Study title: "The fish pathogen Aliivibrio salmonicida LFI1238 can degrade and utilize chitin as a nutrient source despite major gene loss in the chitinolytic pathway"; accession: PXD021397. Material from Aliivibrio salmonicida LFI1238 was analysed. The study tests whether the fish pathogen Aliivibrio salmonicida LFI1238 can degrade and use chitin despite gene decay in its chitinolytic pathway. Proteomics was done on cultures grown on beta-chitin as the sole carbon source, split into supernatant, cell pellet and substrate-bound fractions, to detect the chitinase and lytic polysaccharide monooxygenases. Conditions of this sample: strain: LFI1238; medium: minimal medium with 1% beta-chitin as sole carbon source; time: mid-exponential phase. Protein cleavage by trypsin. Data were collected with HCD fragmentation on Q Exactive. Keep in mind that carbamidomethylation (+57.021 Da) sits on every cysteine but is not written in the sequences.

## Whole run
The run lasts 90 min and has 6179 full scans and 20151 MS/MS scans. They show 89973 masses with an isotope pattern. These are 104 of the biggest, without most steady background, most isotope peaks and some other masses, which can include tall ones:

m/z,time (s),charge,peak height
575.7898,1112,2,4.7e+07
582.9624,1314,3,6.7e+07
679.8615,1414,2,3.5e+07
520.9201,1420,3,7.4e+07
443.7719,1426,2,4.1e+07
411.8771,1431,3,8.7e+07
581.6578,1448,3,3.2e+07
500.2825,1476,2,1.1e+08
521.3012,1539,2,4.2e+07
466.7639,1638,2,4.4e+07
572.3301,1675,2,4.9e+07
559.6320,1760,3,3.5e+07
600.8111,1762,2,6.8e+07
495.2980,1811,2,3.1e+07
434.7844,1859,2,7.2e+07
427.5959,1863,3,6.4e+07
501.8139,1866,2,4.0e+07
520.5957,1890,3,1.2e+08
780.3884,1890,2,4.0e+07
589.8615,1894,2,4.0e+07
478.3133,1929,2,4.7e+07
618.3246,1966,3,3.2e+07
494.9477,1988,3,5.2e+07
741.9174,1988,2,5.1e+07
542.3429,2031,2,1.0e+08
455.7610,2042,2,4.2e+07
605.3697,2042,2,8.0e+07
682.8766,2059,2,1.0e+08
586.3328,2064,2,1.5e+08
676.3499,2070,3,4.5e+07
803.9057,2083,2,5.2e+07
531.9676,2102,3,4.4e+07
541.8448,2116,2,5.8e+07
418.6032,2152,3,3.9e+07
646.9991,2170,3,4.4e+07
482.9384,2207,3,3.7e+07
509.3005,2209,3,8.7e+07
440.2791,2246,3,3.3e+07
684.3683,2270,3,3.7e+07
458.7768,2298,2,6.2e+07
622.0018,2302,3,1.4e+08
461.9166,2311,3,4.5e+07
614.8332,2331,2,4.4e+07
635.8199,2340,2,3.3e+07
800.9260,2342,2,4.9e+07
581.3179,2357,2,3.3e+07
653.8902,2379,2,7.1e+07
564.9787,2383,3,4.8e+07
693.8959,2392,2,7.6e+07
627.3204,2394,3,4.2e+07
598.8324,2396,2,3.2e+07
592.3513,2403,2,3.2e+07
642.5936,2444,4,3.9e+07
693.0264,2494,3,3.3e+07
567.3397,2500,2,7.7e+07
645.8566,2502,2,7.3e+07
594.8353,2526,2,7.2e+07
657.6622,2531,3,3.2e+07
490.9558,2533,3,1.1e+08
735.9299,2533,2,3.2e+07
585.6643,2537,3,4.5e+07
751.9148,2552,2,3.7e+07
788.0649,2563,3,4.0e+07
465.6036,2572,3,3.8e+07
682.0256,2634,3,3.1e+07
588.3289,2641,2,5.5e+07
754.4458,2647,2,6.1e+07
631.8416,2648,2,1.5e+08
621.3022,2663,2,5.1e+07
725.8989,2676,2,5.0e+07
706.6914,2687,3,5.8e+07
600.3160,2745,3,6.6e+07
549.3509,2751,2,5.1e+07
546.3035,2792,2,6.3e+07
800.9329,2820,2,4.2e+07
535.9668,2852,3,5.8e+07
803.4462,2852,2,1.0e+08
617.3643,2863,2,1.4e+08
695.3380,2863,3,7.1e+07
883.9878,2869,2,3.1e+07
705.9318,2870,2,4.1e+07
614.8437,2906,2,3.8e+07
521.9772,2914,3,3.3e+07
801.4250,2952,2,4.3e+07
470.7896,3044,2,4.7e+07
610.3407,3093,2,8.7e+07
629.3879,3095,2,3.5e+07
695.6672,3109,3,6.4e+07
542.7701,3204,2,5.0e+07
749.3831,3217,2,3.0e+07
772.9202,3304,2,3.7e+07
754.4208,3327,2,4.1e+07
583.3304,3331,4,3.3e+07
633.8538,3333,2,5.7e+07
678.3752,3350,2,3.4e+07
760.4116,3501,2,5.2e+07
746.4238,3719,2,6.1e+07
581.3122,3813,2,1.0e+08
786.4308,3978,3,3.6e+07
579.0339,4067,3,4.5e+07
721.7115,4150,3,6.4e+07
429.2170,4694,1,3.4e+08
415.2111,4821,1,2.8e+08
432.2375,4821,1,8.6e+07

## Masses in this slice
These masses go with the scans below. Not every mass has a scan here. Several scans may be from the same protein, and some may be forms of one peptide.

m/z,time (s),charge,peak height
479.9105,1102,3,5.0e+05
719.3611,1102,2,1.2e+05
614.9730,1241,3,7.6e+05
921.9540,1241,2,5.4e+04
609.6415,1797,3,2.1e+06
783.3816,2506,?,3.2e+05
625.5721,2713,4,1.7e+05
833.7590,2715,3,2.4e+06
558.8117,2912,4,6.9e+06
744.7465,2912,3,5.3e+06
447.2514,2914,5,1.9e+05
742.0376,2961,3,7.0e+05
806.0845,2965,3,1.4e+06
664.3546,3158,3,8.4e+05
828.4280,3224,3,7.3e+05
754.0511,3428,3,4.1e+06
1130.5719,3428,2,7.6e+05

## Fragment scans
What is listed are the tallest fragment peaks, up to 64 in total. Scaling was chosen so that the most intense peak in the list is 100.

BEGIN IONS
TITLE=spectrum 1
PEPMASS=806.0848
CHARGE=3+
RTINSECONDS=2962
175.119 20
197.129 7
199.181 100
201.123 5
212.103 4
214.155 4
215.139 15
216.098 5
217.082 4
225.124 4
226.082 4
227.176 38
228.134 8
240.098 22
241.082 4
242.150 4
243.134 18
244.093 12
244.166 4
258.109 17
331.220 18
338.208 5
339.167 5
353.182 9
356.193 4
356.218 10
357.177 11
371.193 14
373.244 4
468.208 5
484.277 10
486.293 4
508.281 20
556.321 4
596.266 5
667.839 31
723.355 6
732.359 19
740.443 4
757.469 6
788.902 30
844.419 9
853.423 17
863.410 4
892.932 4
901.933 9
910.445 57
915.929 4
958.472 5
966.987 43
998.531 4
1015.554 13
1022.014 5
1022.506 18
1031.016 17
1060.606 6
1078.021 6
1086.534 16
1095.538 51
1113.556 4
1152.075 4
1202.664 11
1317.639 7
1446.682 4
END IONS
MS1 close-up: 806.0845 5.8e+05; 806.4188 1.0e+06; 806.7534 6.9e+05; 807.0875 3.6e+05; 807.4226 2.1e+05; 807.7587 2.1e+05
Peptide call: LIEQLNELEGFDEEALLERR
ID confidence: 0.99
Assignments:
175.119	y1
199.181	a2
214.155	QL-CO internal
215.139	IE-CO internal
216.098	NE-CO internal
225.124	IE-H2O internal
226.082	NE-H2O internal
227.176	b2
228.134	LN internal
240.098	EQ-H2O internal
242.150	QL internal
243.134	IE internal
244.093	NE internal
258.109	EQ internal
331.220	y2
338.208	b3-H2O
339.167	LNE-H2O internal
353.182	IEQ-H2O internal
356.193	QLN internal
356.218	b3
357.177	LNE internal
371.193	IEQ internal
484.277	b4
508.281	y8^2
556.321	y4-NH3
667.839	y11^2
723.355	y12-H2O^2
732.359	y12^2
740.443	y6-NH3
757.469	y6
788.902	y13^2
844.419	y14-H2O^2
853.423	y14^2
901.933	y15-NH3^2
910.445	y15^2
958.472	y16-NH3^2
966.987	y16^2
998.531	y8-NH3
1015.554	y8
1022.014	y17-H2O^2
1022.506	y17-NH3^2
1031.016	y17^2
1086.534	y18-H2O^2
1095.538	y18^2
1113.556	y9-NH3
1152.075	y19^2
1317.639	y11-NH3
1446.682	y12-NH3

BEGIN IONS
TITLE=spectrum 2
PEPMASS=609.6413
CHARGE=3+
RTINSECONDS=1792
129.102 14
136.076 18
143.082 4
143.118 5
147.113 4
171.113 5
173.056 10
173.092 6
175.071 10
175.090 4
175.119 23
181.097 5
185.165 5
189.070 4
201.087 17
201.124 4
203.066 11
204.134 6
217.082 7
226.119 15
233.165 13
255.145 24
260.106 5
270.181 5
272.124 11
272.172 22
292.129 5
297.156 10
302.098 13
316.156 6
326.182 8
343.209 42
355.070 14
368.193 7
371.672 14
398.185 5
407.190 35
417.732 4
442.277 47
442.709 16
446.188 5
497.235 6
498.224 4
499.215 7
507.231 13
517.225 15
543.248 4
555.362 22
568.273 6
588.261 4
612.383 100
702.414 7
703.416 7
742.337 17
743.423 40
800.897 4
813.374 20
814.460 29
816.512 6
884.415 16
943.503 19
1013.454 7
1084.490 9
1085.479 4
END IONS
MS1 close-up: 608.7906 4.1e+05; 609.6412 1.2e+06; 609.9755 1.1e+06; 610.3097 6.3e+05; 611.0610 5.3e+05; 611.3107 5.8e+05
Peptide call: DSDKAPQAAEAMGLVAPR
ID confidence: 0.99
Assignments:
143.082	AA internal
143.118	GL-CO internal
171.113	GL internal
173.092	AE-CO internal
175.071	a2
175.119	y1
189.070	MG internal
201.087	AE internal
203.066	b2
226.119	PQ internal
255.145	y2-NH3
260.106	AMG internal
270.181	GLV internal
272.124	AAE internal
272.172	y2
297.156	APQ internal
326.182	y3-NH3
343.209	y3
368.193	APQA internal
371.672	b7^2
398.185	b8-H2O^2
407.190	b8^2
442.277	y4
442.709	b9^2
446.188	b4
497.235	PQAAE internal
498.224	b10-H2O^2
499.215	b5-H2O
507.231	b10^2
517.225	b5
555.362	y5
568.273	PQAAEA internal
612.383	y6
742.337	b7
743.423	y7
813.374	b8
814.460	y8
884.415	b9
943.503	y9
1013.454	b10
1084.490	b11

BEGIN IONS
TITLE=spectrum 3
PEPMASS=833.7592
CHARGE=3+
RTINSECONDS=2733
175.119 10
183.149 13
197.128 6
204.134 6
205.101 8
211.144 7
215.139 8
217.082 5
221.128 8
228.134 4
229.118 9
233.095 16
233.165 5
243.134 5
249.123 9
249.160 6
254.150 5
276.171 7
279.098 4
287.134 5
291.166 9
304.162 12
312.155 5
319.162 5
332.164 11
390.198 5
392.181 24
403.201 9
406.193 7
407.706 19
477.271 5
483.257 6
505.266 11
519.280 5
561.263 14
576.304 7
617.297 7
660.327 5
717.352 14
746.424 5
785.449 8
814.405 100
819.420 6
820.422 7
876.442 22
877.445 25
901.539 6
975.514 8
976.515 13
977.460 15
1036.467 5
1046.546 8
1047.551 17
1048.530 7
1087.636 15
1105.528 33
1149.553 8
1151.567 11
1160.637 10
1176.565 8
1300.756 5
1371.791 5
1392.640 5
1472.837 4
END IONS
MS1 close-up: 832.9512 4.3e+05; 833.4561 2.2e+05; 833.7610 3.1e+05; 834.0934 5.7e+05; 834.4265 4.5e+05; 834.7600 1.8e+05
Peptide call: FKM(+15.99)PIITFIDTAGAYPGVGAEER
ID confidence: 0.99
Assignments:
175.119	y1
228.134	VGA internal
254.150	PGV internal
276.171	b2
287.134	y2-NH3
304.162	y2
407.706	y8^2
561.263	y5
660.327	y6
717.352	y7
746.424	b6
814.405	y8
977.460	y9
1105.528	y11
1176.565	y12
1392.640	y14

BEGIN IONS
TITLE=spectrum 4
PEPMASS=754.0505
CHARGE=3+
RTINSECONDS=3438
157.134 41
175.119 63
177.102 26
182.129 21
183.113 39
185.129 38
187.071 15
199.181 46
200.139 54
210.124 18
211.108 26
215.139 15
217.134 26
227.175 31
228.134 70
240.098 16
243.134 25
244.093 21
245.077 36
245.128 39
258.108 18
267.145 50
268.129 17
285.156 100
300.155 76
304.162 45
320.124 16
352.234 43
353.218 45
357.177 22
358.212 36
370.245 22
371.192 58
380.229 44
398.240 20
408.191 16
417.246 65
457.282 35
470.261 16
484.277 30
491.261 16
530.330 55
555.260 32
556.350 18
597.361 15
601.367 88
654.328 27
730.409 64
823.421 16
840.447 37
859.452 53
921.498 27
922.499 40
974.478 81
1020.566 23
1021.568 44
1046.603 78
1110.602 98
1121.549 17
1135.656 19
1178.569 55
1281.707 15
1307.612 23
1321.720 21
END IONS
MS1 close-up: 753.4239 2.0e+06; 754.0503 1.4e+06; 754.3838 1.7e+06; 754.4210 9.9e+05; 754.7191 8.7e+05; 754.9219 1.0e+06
Against scan 1, the neutral mass is about 156.10 Da lighter. Shared peaks include that scan's b2, b4 and y1. Moved by the same mass: scan 1's y6 to 601.367 (y5 here), y8 to 859.452 (y7 here).
Peptide call: LIEQLNELEGFDEEALLER
ID confidence: 0.99
Assignments:
175.119	y1
199.181	a2
227.175	b2
300.155	LEG internal
304.162	y2
320.124	GFD internal
357.177	LNE internal
371.192	IEQ internal
417.246	y3
470.261	LNEL internal
484.277	b4
530.330	y4
597.361	b5
601.367	y5
730.409	y6
823.421	b7-NH3
840.447	b7
859.452	y7
974.478	y8
1121.549	y9
1178.569	y10
1307.612	y11

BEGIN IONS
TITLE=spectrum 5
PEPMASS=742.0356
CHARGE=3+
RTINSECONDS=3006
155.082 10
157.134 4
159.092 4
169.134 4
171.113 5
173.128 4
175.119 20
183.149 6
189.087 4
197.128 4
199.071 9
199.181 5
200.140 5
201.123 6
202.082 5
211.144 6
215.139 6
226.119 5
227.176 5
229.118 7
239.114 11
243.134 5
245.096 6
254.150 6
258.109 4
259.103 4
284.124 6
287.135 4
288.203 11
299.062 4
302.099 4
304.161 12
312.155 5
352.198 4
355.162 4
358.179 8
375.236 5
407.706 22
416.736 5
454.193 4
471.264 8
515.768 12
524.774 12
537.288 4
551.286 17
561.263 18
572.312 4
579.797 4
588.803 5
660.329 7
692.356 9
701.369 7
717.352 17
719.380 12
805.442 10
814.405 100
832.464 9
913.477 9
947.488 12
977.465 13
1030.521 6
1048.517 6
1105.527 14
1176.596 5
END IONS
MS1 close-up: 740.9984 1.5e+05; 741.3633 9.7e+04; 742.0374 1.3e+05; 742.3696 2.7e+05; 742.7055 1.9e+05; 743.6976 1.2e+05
Compared with scan 3, this peptide measures about 275.17 Da lighter. The peaks in common include scan 3's y2, y5, y6, y7, y8, y8^2, y9 and y11. Moved by the same mass: that scan's b6 to 471.264 (b4 here).
Peptide call: M(+15.99)PIITFIDTAGAYPGVGAEER
ID confidence: 0.99
Assignments:
155.082	PG internal
175.119	y1
183.149	PI-CO internal
197.128	IT-H2O internal
199.181	II-CO internal
201.123	ID-CO internal
211.144	PI internal
215.139	IT internal
227.176	II internal
229.118	ID internal
245.096	b2
254.150	PGV internal
258.109	GAE internal
287.135	y2-NH3
304.161	y2
358.179	b3
407.706	y8^2
471.264	b4
561.263	y5
572.312	b5
660.329	y6
701.369	b6-H2O
717.352	y7
719.380	b6
814.405	y8
832.464	b7
947.488	b8
977.465	y9
1030.521	b9-H2O
1105.527	y11
1176.596	b11

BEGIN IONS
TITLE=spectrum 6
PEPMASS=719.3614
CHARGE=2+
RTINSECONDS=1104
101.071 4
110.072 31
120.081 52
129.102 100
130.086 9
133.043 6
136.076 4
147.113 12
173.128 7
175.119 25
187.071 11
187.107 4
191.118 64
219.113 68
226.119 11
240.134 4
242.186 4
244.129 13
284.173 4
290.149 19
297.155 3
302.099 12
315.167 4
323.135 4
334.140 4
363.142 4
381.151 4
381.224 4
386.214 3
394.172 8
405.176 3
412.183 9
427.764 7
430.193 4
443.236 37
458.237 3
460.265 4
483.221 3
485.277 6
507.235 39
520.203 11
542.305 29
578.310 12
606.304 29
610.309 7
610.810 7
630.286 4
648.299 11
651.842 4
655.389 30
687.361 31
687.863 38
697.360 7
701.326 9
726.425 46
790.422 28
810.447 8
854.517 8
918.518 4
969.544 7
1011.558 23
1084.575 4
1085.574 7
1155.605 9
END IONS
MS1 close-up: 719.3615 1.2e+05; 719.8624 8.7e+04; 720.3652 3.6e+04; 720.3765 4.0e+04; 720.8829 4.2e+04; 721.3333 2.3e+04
Peptide call: AFADDKALVGGM(+15.99)AR
ID confidence: 0.99
Assignments:
120.081	imm. F
175.119	y1
191.118	a2
219.113	b2
290.149	b3
302.099	ADD internal
315.167	DKA internal
334.140	FAD internal
386.214	y4-CH4SO
405.176	b4
430.193	ADDK internal
443.236	y5-CH4SO
507.235	y5
520.203	b5
542.305	y6-CH4SO
578.310	y12-CH4SO^2
606.304	y6
610.309	y12^2
610.810	y12^2+i
630.286	b6-H2O
648.299	b6
655.389	y7-CH4SO
687.361	parent-CH4SO^2
687.863	parent-CH4SO^2+i
701.326	b7-H2O
726.425	y8-CH4SO
790.422	y8
854.517	y9-CH4SO
918.518	y9
969.544	y10-CH4SO
1084.575	y11-CH4SO
1155.605	y12-CH4SO

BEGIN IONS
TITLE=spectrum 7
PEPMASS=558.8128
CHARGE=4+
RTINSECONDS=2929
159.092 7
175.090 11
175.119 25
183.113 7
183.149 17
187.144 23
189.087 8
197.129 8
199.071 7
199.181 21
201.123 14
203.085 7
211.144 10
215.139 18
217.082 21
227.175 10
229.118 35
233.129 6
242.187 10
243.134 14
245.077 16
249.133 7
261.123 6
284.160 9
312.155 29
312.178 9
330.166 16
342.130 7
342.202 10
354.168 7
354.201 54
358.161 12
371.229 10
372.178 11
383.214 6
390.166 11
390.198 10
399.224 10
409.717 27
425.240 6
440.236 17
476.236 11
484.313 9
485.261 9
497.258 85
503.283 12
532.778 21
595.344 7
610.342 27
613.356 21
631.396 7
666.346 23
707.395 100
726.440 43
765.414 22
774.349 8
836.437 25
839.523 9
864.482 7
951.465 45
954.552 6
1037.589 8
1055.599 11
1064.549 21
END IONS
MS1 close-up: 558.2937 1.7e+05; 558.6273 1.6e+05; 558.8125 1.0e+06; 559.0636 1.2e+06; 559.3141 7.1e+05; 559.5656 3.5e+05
Peptide call: LKELELIDTIIDEPLGGAHR
ID confidence: 0.99
Assignments:
175.119	y1
183.149	PL-CO internal
187.144	TI-CO internal
189.087	DT-CO internal
197.129	TI-H2O internal
199.071	DT-H2O internal
199.181	LI-CO internal
201.123	ID-CO internal
211.144	PL internal
215.139	TI internal
217.082	DT internal
227.175	LI internal
229.118	ID internal
242.187	b2
243.134	EL internal
245.077	DE internal
249.133	y5^2
312.155	IDT-H2O internal
312.178	y2
330.166	IDT internal
342.130	DEP internal
342.202	LID internal
354.168	ELE-H2O internal
354.201	y7^2
358.161	IDE internal
371.229	b3
372.178	ELE internal
383.214	y3
409.717	y8-H2O^2
440.236	y4
476.236	y9^2
484.313	b4
485.261	ELEL internal
497.258	y5
532.778	y10^2
595.344	b5-H2O
610.342	y6
613.356	b5
707.395	y7
726.440	b6
836.437	y8
839.523	b7
951.465	y9
954.552	b8
1037.589	b9-H2O
1055.599	b9
1064.549	y10

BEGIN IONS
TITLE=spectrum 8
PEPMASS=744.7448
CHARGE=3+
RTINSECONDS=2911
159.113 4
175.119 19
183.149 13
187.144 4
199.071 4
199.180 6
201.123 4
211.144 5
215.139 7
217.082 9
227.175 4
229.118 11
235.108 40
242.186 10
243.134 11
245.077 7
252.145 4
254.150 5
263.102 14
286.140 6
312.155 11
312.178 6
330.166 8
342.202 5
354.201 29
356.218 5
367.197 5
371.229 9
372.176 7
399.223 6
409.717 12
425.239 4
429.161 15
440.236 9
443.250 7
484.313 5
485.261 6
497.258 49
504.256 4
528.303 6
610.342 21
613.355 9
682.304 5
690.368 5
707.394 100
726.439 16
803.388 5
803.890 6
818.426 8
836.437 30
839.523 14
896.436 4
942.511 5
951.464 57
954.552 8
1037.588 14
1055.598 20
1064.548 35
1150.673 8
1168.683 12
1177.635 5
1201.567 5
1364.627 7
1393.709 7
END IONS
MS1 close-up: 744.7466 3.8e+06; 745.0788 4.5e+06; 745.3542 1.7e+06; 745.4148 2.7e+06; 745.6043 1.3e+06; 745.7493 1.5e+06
Same neutral mass as scan 7, at another charge and at about the same time. Recurring here: scan 7's y4, y5, y6, y7, y7^2, y8, y9 and y10.
Peptide call: LKELELIDTIIDEPLGGAHR
ID confidence: 0.99
Assignments:
175.119	y1
183.149	PL-CO internal
187.144	TI-CO internal
199.071	DT-H2O internal
199.180	LI-CO internal
201.123	ID-CO internal
211.144	PL internal
215.139	TI internal
217.082	DT internal
227.175	LI internal
229.118	ID internal
242.186	b2
243.134	EL internal
245.077	DE internal
312.155	IDT-H2O internal
312.178	y2
330.166	IDT internal
342.202	LID internal
354.201	y7^2
356.218	LEL internal
371.229	b3
372.176	ELE internal
409.717	y8-H2O^2
440.236	y4
443.250	LIDT internal
484.313	b4
485.261	ELEL internal
497.258	y5
528.303	b9^2
610.342	y6
613.355	b5
690.368	y7-NH3
707.394	y7
726.439	b6
818.426	y8-H2O
836.437	y8
839.523	b7
951.464	y9
954.552	b8
1037.588	b9-H2O
1055.598	b9
1064.548	y10
1150.673	b10-H2O
1168.683	b10
1177.635	y11
1393.709	y13
Probably mixed in: DFEPSEDPGVISVAGIYNYYKEHGYK, 4+, precursor 745.10. Ions: b2 263.102, y3 367.197, y4 504.256, y9 1201.567, y10 1364.627

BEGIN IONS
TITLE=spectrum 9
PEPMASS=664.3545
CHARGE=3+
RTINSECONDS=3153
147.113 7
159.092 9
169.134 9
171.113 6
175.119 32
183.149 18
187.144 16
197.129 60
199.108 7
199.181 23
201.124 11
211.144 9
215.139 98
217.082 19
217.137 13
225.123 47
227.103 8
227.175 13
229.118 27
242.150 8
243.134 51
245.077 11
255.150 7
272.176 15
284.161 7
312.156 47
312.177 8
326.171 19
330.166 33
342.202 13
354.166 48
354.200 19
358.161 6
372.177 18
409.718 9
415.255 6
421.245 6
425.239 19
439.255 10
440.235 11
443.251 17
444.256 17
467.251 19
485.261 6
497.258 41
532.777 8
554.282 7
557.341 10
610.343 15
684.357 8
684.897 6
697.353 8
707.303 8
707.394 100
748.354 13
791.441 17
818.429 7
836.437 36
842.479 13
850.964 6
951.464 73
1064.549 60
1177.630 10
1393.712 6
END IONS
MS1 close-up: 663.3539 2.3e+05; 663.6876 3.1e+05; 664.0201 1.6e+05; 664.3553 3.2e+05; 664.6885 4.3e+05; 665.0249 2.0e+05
Against scan 8, this peptide measures about 241.17 Da lighter. Shared peaks include that scan's y6, y7, y7^2, y8, y9, y10, y11 and y13. Moved by the same mass: scan 8's b5 to 372.177 (b3 here), b6 to 485.261 (b4 here).
Peptide call: ELELIDTIIDEPLGGAHR
ID confidence: 0.99
Assignments:
171.113	LG internal
175.119	y1
183.149	PL-CO internal
199.108	EP-CO internal
199.181	LI-CO internal
201.124	ID-CO internal
211.144	PL internal
215.139	a2
217.082	DT internal
225.123	b2-H2O
227.103	EP internal
227.175	LI internal
229.118	ID internal
243.134	b2
245.077	DE internal
312.156	IDT-H2O internal
312.177	y2
330.166	IDT internal
342.202	LID internal
354.166	b3-H2O
354.200	y7^2
358.161	IDE internal
372.177	b3
409.718	y8-H2O^2
440.235	y4
443.251	LIDT internal
467.251	b4-H2O
485.261	b4
497.258	y5
532.777	y10^2
610.343	y6
697.353	y13^2
707.394	y7
818.429	y8-H2O
836.437	y8
951.464	y9
1064.549	y10
1177.630	y11
1393.712	y13

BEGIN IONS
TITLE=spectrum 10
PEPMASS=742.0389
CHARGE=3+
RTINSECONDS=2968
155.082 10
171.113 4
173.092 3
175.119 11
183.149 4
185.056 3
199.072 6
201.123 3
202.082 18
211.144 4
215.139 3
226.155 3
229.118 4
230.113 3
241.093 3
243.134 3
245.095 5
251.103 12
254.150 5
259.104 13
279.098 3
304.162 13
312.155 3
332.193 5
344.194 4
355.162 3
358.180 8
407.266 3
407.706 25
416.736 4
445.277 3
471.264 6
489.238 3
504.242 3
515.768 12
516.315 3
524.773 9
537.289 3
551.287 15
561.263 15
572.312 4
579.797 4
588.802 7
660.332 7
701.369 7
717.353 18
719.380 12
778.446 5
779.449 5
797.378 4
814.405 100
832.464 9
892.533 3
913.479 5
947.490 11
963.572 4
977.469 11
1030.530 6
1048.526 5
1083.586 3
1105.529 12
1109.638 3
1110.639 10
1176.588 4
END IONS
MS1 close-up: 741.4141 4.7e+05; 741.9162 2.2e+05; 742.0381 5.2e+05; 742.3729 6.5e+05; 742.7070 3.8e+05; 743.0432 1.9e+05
Same precursor as scan 5. Recurring here: that scan's y2, y5, y6, y7, y8, y8^2, y9 and y11.
Peptide call: M(+15.99)PIITFIDTAGAYPGVGAEER
ID confidence: 0.99
Assignments:
155.082	PG internal
173.092	TA internal
175.119	y1
183.149	PI-CO internal
201.123	ID-CO internal
211.144	PI internal
215.139	IT internal
229.118	ID internal
230.113	TAG internal
245.095	b2
254.150	PGV internal
304.162	y2
358.180	b3
407.266	b4-CH4SO
407.706	y8^2
471.264	b4
489.238	y9^2
504.242	y4
561.263	y5
572.312	b5
660.332	y6
701.369	b6-H2O
717.353	y7
719.380	b6
797.378	y8-NH3
814.405	y8
832.464	b7
947.490	b8
977.469	y9
1030.530	b9-H2O
1105.529	y11
1176.588	b11
Probably mixed in: NSGIFAIYVAIGQK, 2+, precursor 740.91. Ions: b2 202.082, b3 259.104, y3 332.193, y4 445.277, y5 516.315, y7 778.446, y10 1109.638

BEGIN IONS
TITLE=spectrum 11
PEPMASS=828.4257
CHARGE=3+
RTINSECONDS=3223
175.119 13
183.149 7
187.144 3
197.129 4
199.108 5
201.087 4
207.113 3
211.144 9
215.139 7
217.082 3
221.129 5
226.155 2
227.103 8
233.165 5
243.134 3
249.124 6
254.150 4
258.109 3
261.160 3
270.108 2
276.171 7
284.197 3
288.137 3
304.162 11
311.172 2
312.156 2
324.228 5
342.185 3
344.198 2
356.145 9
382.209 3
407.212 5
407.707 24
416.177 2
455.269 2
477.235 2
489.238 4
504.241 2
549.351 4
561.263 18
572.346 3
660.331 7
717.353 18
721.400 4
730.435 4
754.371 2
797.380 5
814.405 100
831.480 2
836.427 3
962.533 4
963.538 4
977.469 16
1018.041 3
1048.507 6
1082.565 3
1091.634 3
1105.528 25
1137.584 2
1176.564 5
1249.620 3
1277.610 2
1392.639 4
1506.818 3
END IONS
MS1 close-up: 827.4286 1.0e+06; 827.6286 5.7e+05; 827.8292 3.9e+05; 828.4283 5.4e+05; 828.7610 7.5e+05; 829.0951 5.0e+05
Relative to scan 3, this peptide measures about 16.00 Da lighter. Shared peaks include scan 3's y6, y7, y8, y8^2, y9, y11, y12 and y14. Shifted by that mass: that scan's b6 to 730.435.
Peptide call: FKMPIITFIDTAGAYPGVGAEER
ID confidence: 0.99
Assignments:
175.119	y1
183.149	PI-CO internal
187.144	IT-CO internal
197.129	IT-H2O internal
201.087	AE internal
211.144	PI internal
215.139	IT internal
217.082	DT internal
221.129	TF-CO internal
233.165	FI-CO internal
249.124	TF internal
254.150	PGV internal
258.109	GAE internal
261.160	FI internal
276.171	b2
304.162	y2
311.172	PGVG internal
324.228	PII internal
342.185	MPI internal
382.209	PGVGA internal
407.212	b3
407.707	y8^2
416.177	y3-NH3
455.269	MPII internal
477.235	TFID internal
489.238	y9^2
504.241	y4
561.263	y5
572.346	PIITF internal
660.331	y6
717.353	y7
730.435	b6
797.380	y8-NH3
814.405	y8
831.480	b7
977.469	y9
1048.507	y10
1091.634	b9
1105.528	y11
1176.564	y12
1277.610	y13
1392.639	y14
Probably mixed in: LGIVKPWNATWFASSQEFADNLDGDFKVR, 4+, precursor 828.67. Ions: b3 284.197, y4 549.351, y6 721.400, y7 836.427, y11 1249.620

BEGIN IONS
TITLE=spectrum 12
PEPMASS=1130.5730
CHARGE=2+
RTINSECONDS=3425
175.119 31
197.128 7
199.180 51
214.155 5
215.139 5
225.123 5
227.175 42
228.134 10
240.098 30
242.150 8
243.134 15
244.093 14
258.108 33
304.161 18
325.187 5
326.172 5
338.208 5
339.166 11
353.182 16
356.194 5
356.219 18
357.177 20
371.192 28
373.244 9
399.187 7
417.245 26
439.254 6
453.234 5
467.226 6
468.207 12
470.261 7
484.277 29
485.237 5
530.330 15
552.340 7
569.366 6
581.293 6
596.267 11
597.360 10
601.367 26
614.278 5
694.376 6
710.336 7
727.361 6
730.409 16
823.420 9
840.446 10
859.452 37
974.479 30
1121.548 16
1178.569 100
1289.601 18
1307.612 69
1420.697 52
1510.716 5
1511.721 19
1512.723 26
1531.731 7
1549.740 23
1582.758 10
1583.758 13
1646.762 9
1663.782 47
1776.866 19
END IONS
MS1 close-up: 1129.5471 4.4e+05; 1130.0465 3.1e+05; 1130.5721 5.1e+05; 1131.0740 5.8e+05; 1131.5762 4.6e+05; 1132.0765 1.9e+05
The same neutral mass as scan 4, at another charge and at about the same time. The peaks in common include scan 4's y4, y5, y6, y7, y8, y9, y10 and y11.
Peptide call: LIEQLNELEGFDEEALLER
ID confidence: 0.99
Assignments:
175.119	y1
199.180	a2
214.155	QL-CO internal
215.139	IE-CO internal
225.123	IE-H2O internal
227.175	b2
228.134	LN internal
240.098	EQ-H2O internal
242.150	QL internal
243.134	IE internal
244.093	NE internal
258.108	EQ internal
304.161	y2
338.208	b3-H2O
339.166	LNE-H2O internal
353.182	IEQ-H2O internal
356.194	QLN internal
356.219	b3
357.177	LNE internal
371.192	IEQ internal
417.245	y3
470.261	LNEL internal
484.277	b4
485.237	EQLN internal
530.330	y4
569.366	a5
597.360	b5
601.367	y5
694.376	b6-NH3
730.409	y6
823.420	b7-NH3
840.446	b7
859.452	y7
974.479	y8
1121.548	y9
1178.569	y10
1289.601	y11-H2O
1307.612	y11
1420.697	y12
1512.723	b13-H2O
1531.731	y13-H2O
1549.740	y13
1646.762	y14-NH3
1663.782	y14
1776.866	y15

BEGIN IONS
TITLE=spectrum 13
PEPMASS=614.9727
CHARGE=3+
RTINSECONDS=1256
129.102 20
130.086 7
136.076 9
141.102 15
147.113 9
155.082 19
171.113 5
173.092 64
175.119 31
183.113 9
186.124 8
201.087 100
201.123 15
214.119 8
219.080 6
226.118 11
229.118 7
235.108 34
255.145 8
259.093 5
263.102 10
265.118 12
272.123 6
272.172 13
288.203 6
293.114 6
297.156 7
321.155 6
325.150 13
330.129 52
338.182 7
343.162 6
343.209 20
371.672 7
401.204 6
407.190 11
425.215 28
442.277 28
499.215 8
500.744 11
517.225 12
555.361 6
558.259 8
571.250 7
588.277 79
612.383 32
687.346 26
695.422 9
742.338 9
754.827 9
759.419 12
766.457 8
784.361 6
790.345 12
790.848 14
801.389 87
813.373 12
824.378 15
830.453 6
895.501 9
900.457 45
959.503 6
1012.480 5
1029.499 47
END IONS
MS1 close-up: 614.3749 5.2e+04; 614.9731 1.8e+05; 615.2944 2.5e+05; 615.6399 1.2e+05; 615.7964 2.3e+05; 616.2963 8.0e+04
Compared with scan 2, the neutral mass is about 15.99 Da heavier. Recurring here: scan 2's b8, b8^2, y1, y2, y3, y4, y5 and y6. Moved by the same mass: that scan's y7 to 759.419, y8 to 830.453, y9 to 959.503.
Peptide call: DSDKAPQAAEAM(+15.99)GLVAPR
ID confidence: 0.99
Assignments:
175.119	y1
255.145	y2-NH3
272.172	y2
343.209	y3
371.672	b7^2
407.190	b8^2
442.277	y4
499.215	b5-H2O
517.225	b5
555.361	y5
612.383	y6
695.422	y7-CH4SO
742.338	b7
759.419	y7
766.457	y8-CH4SO
813.373	b8
830.453	y8
895.501	y9-CH4SO
959.503	y9

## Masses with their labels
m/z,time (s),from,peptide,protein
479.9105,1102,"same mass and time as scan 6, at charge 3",AFADDKALVGGM(+15.99)AR,accA
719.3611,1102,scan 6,AFADDKALVGGM(+15.99)AR,accA
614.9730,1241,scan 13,DSDKAPQAAEAM(+15.99)GLVAPR,accA
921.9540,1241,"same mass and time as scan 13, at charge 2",DSDKAPQAAEAM(+15.99)GLVAPR,accA
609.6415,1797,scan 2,DSDKAPQAAEAMGLVAPR,accA
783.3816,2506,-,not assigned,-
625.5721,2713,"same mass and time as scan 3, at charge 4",FKM(+15.99)PIITFIDTAGAYPGVGAEER,accA
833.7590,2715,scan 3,FKM(+15.99)PIITFIDTAGAYPGVGAEER,accA
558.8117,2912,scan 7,LKELELIDTIIDEPLGGAHR,accA
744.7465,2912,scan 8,LKELELIDTIIDEPLGGAHR,accA
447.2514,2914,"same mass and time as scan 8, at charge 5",LKELELIDTIIDEPLGGAHR,accA
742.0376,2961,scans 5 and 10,M(+15.99)PIITFIDTAGAYPGVGAEER,accA
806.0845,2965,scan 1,LIEQLNELEGFDEEALLERR,accA
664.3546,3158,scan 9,ELELIDTIIDEPLGGAHR,accA
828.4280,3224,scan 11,FKMPIITFIDTAGAYPGVGAEER,accA
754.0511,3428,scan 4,LIEQLNELEGFDEEALLER,accA
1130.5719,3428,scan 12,LIEQLNELEGFDEEALLER,accA

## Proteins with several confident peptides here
- Scans 1, 2, 3, 4, 5, 6, 7, 8, 9, 10, 11, 12 and 13: 8 peptides of Acetyl-coenzyme A carboxylase carboxyl transferase subunit alpha (accA, B6EJW4). These scans cover residues 94-107, 153-175, 240-277 and 290-309 of its 319 residues.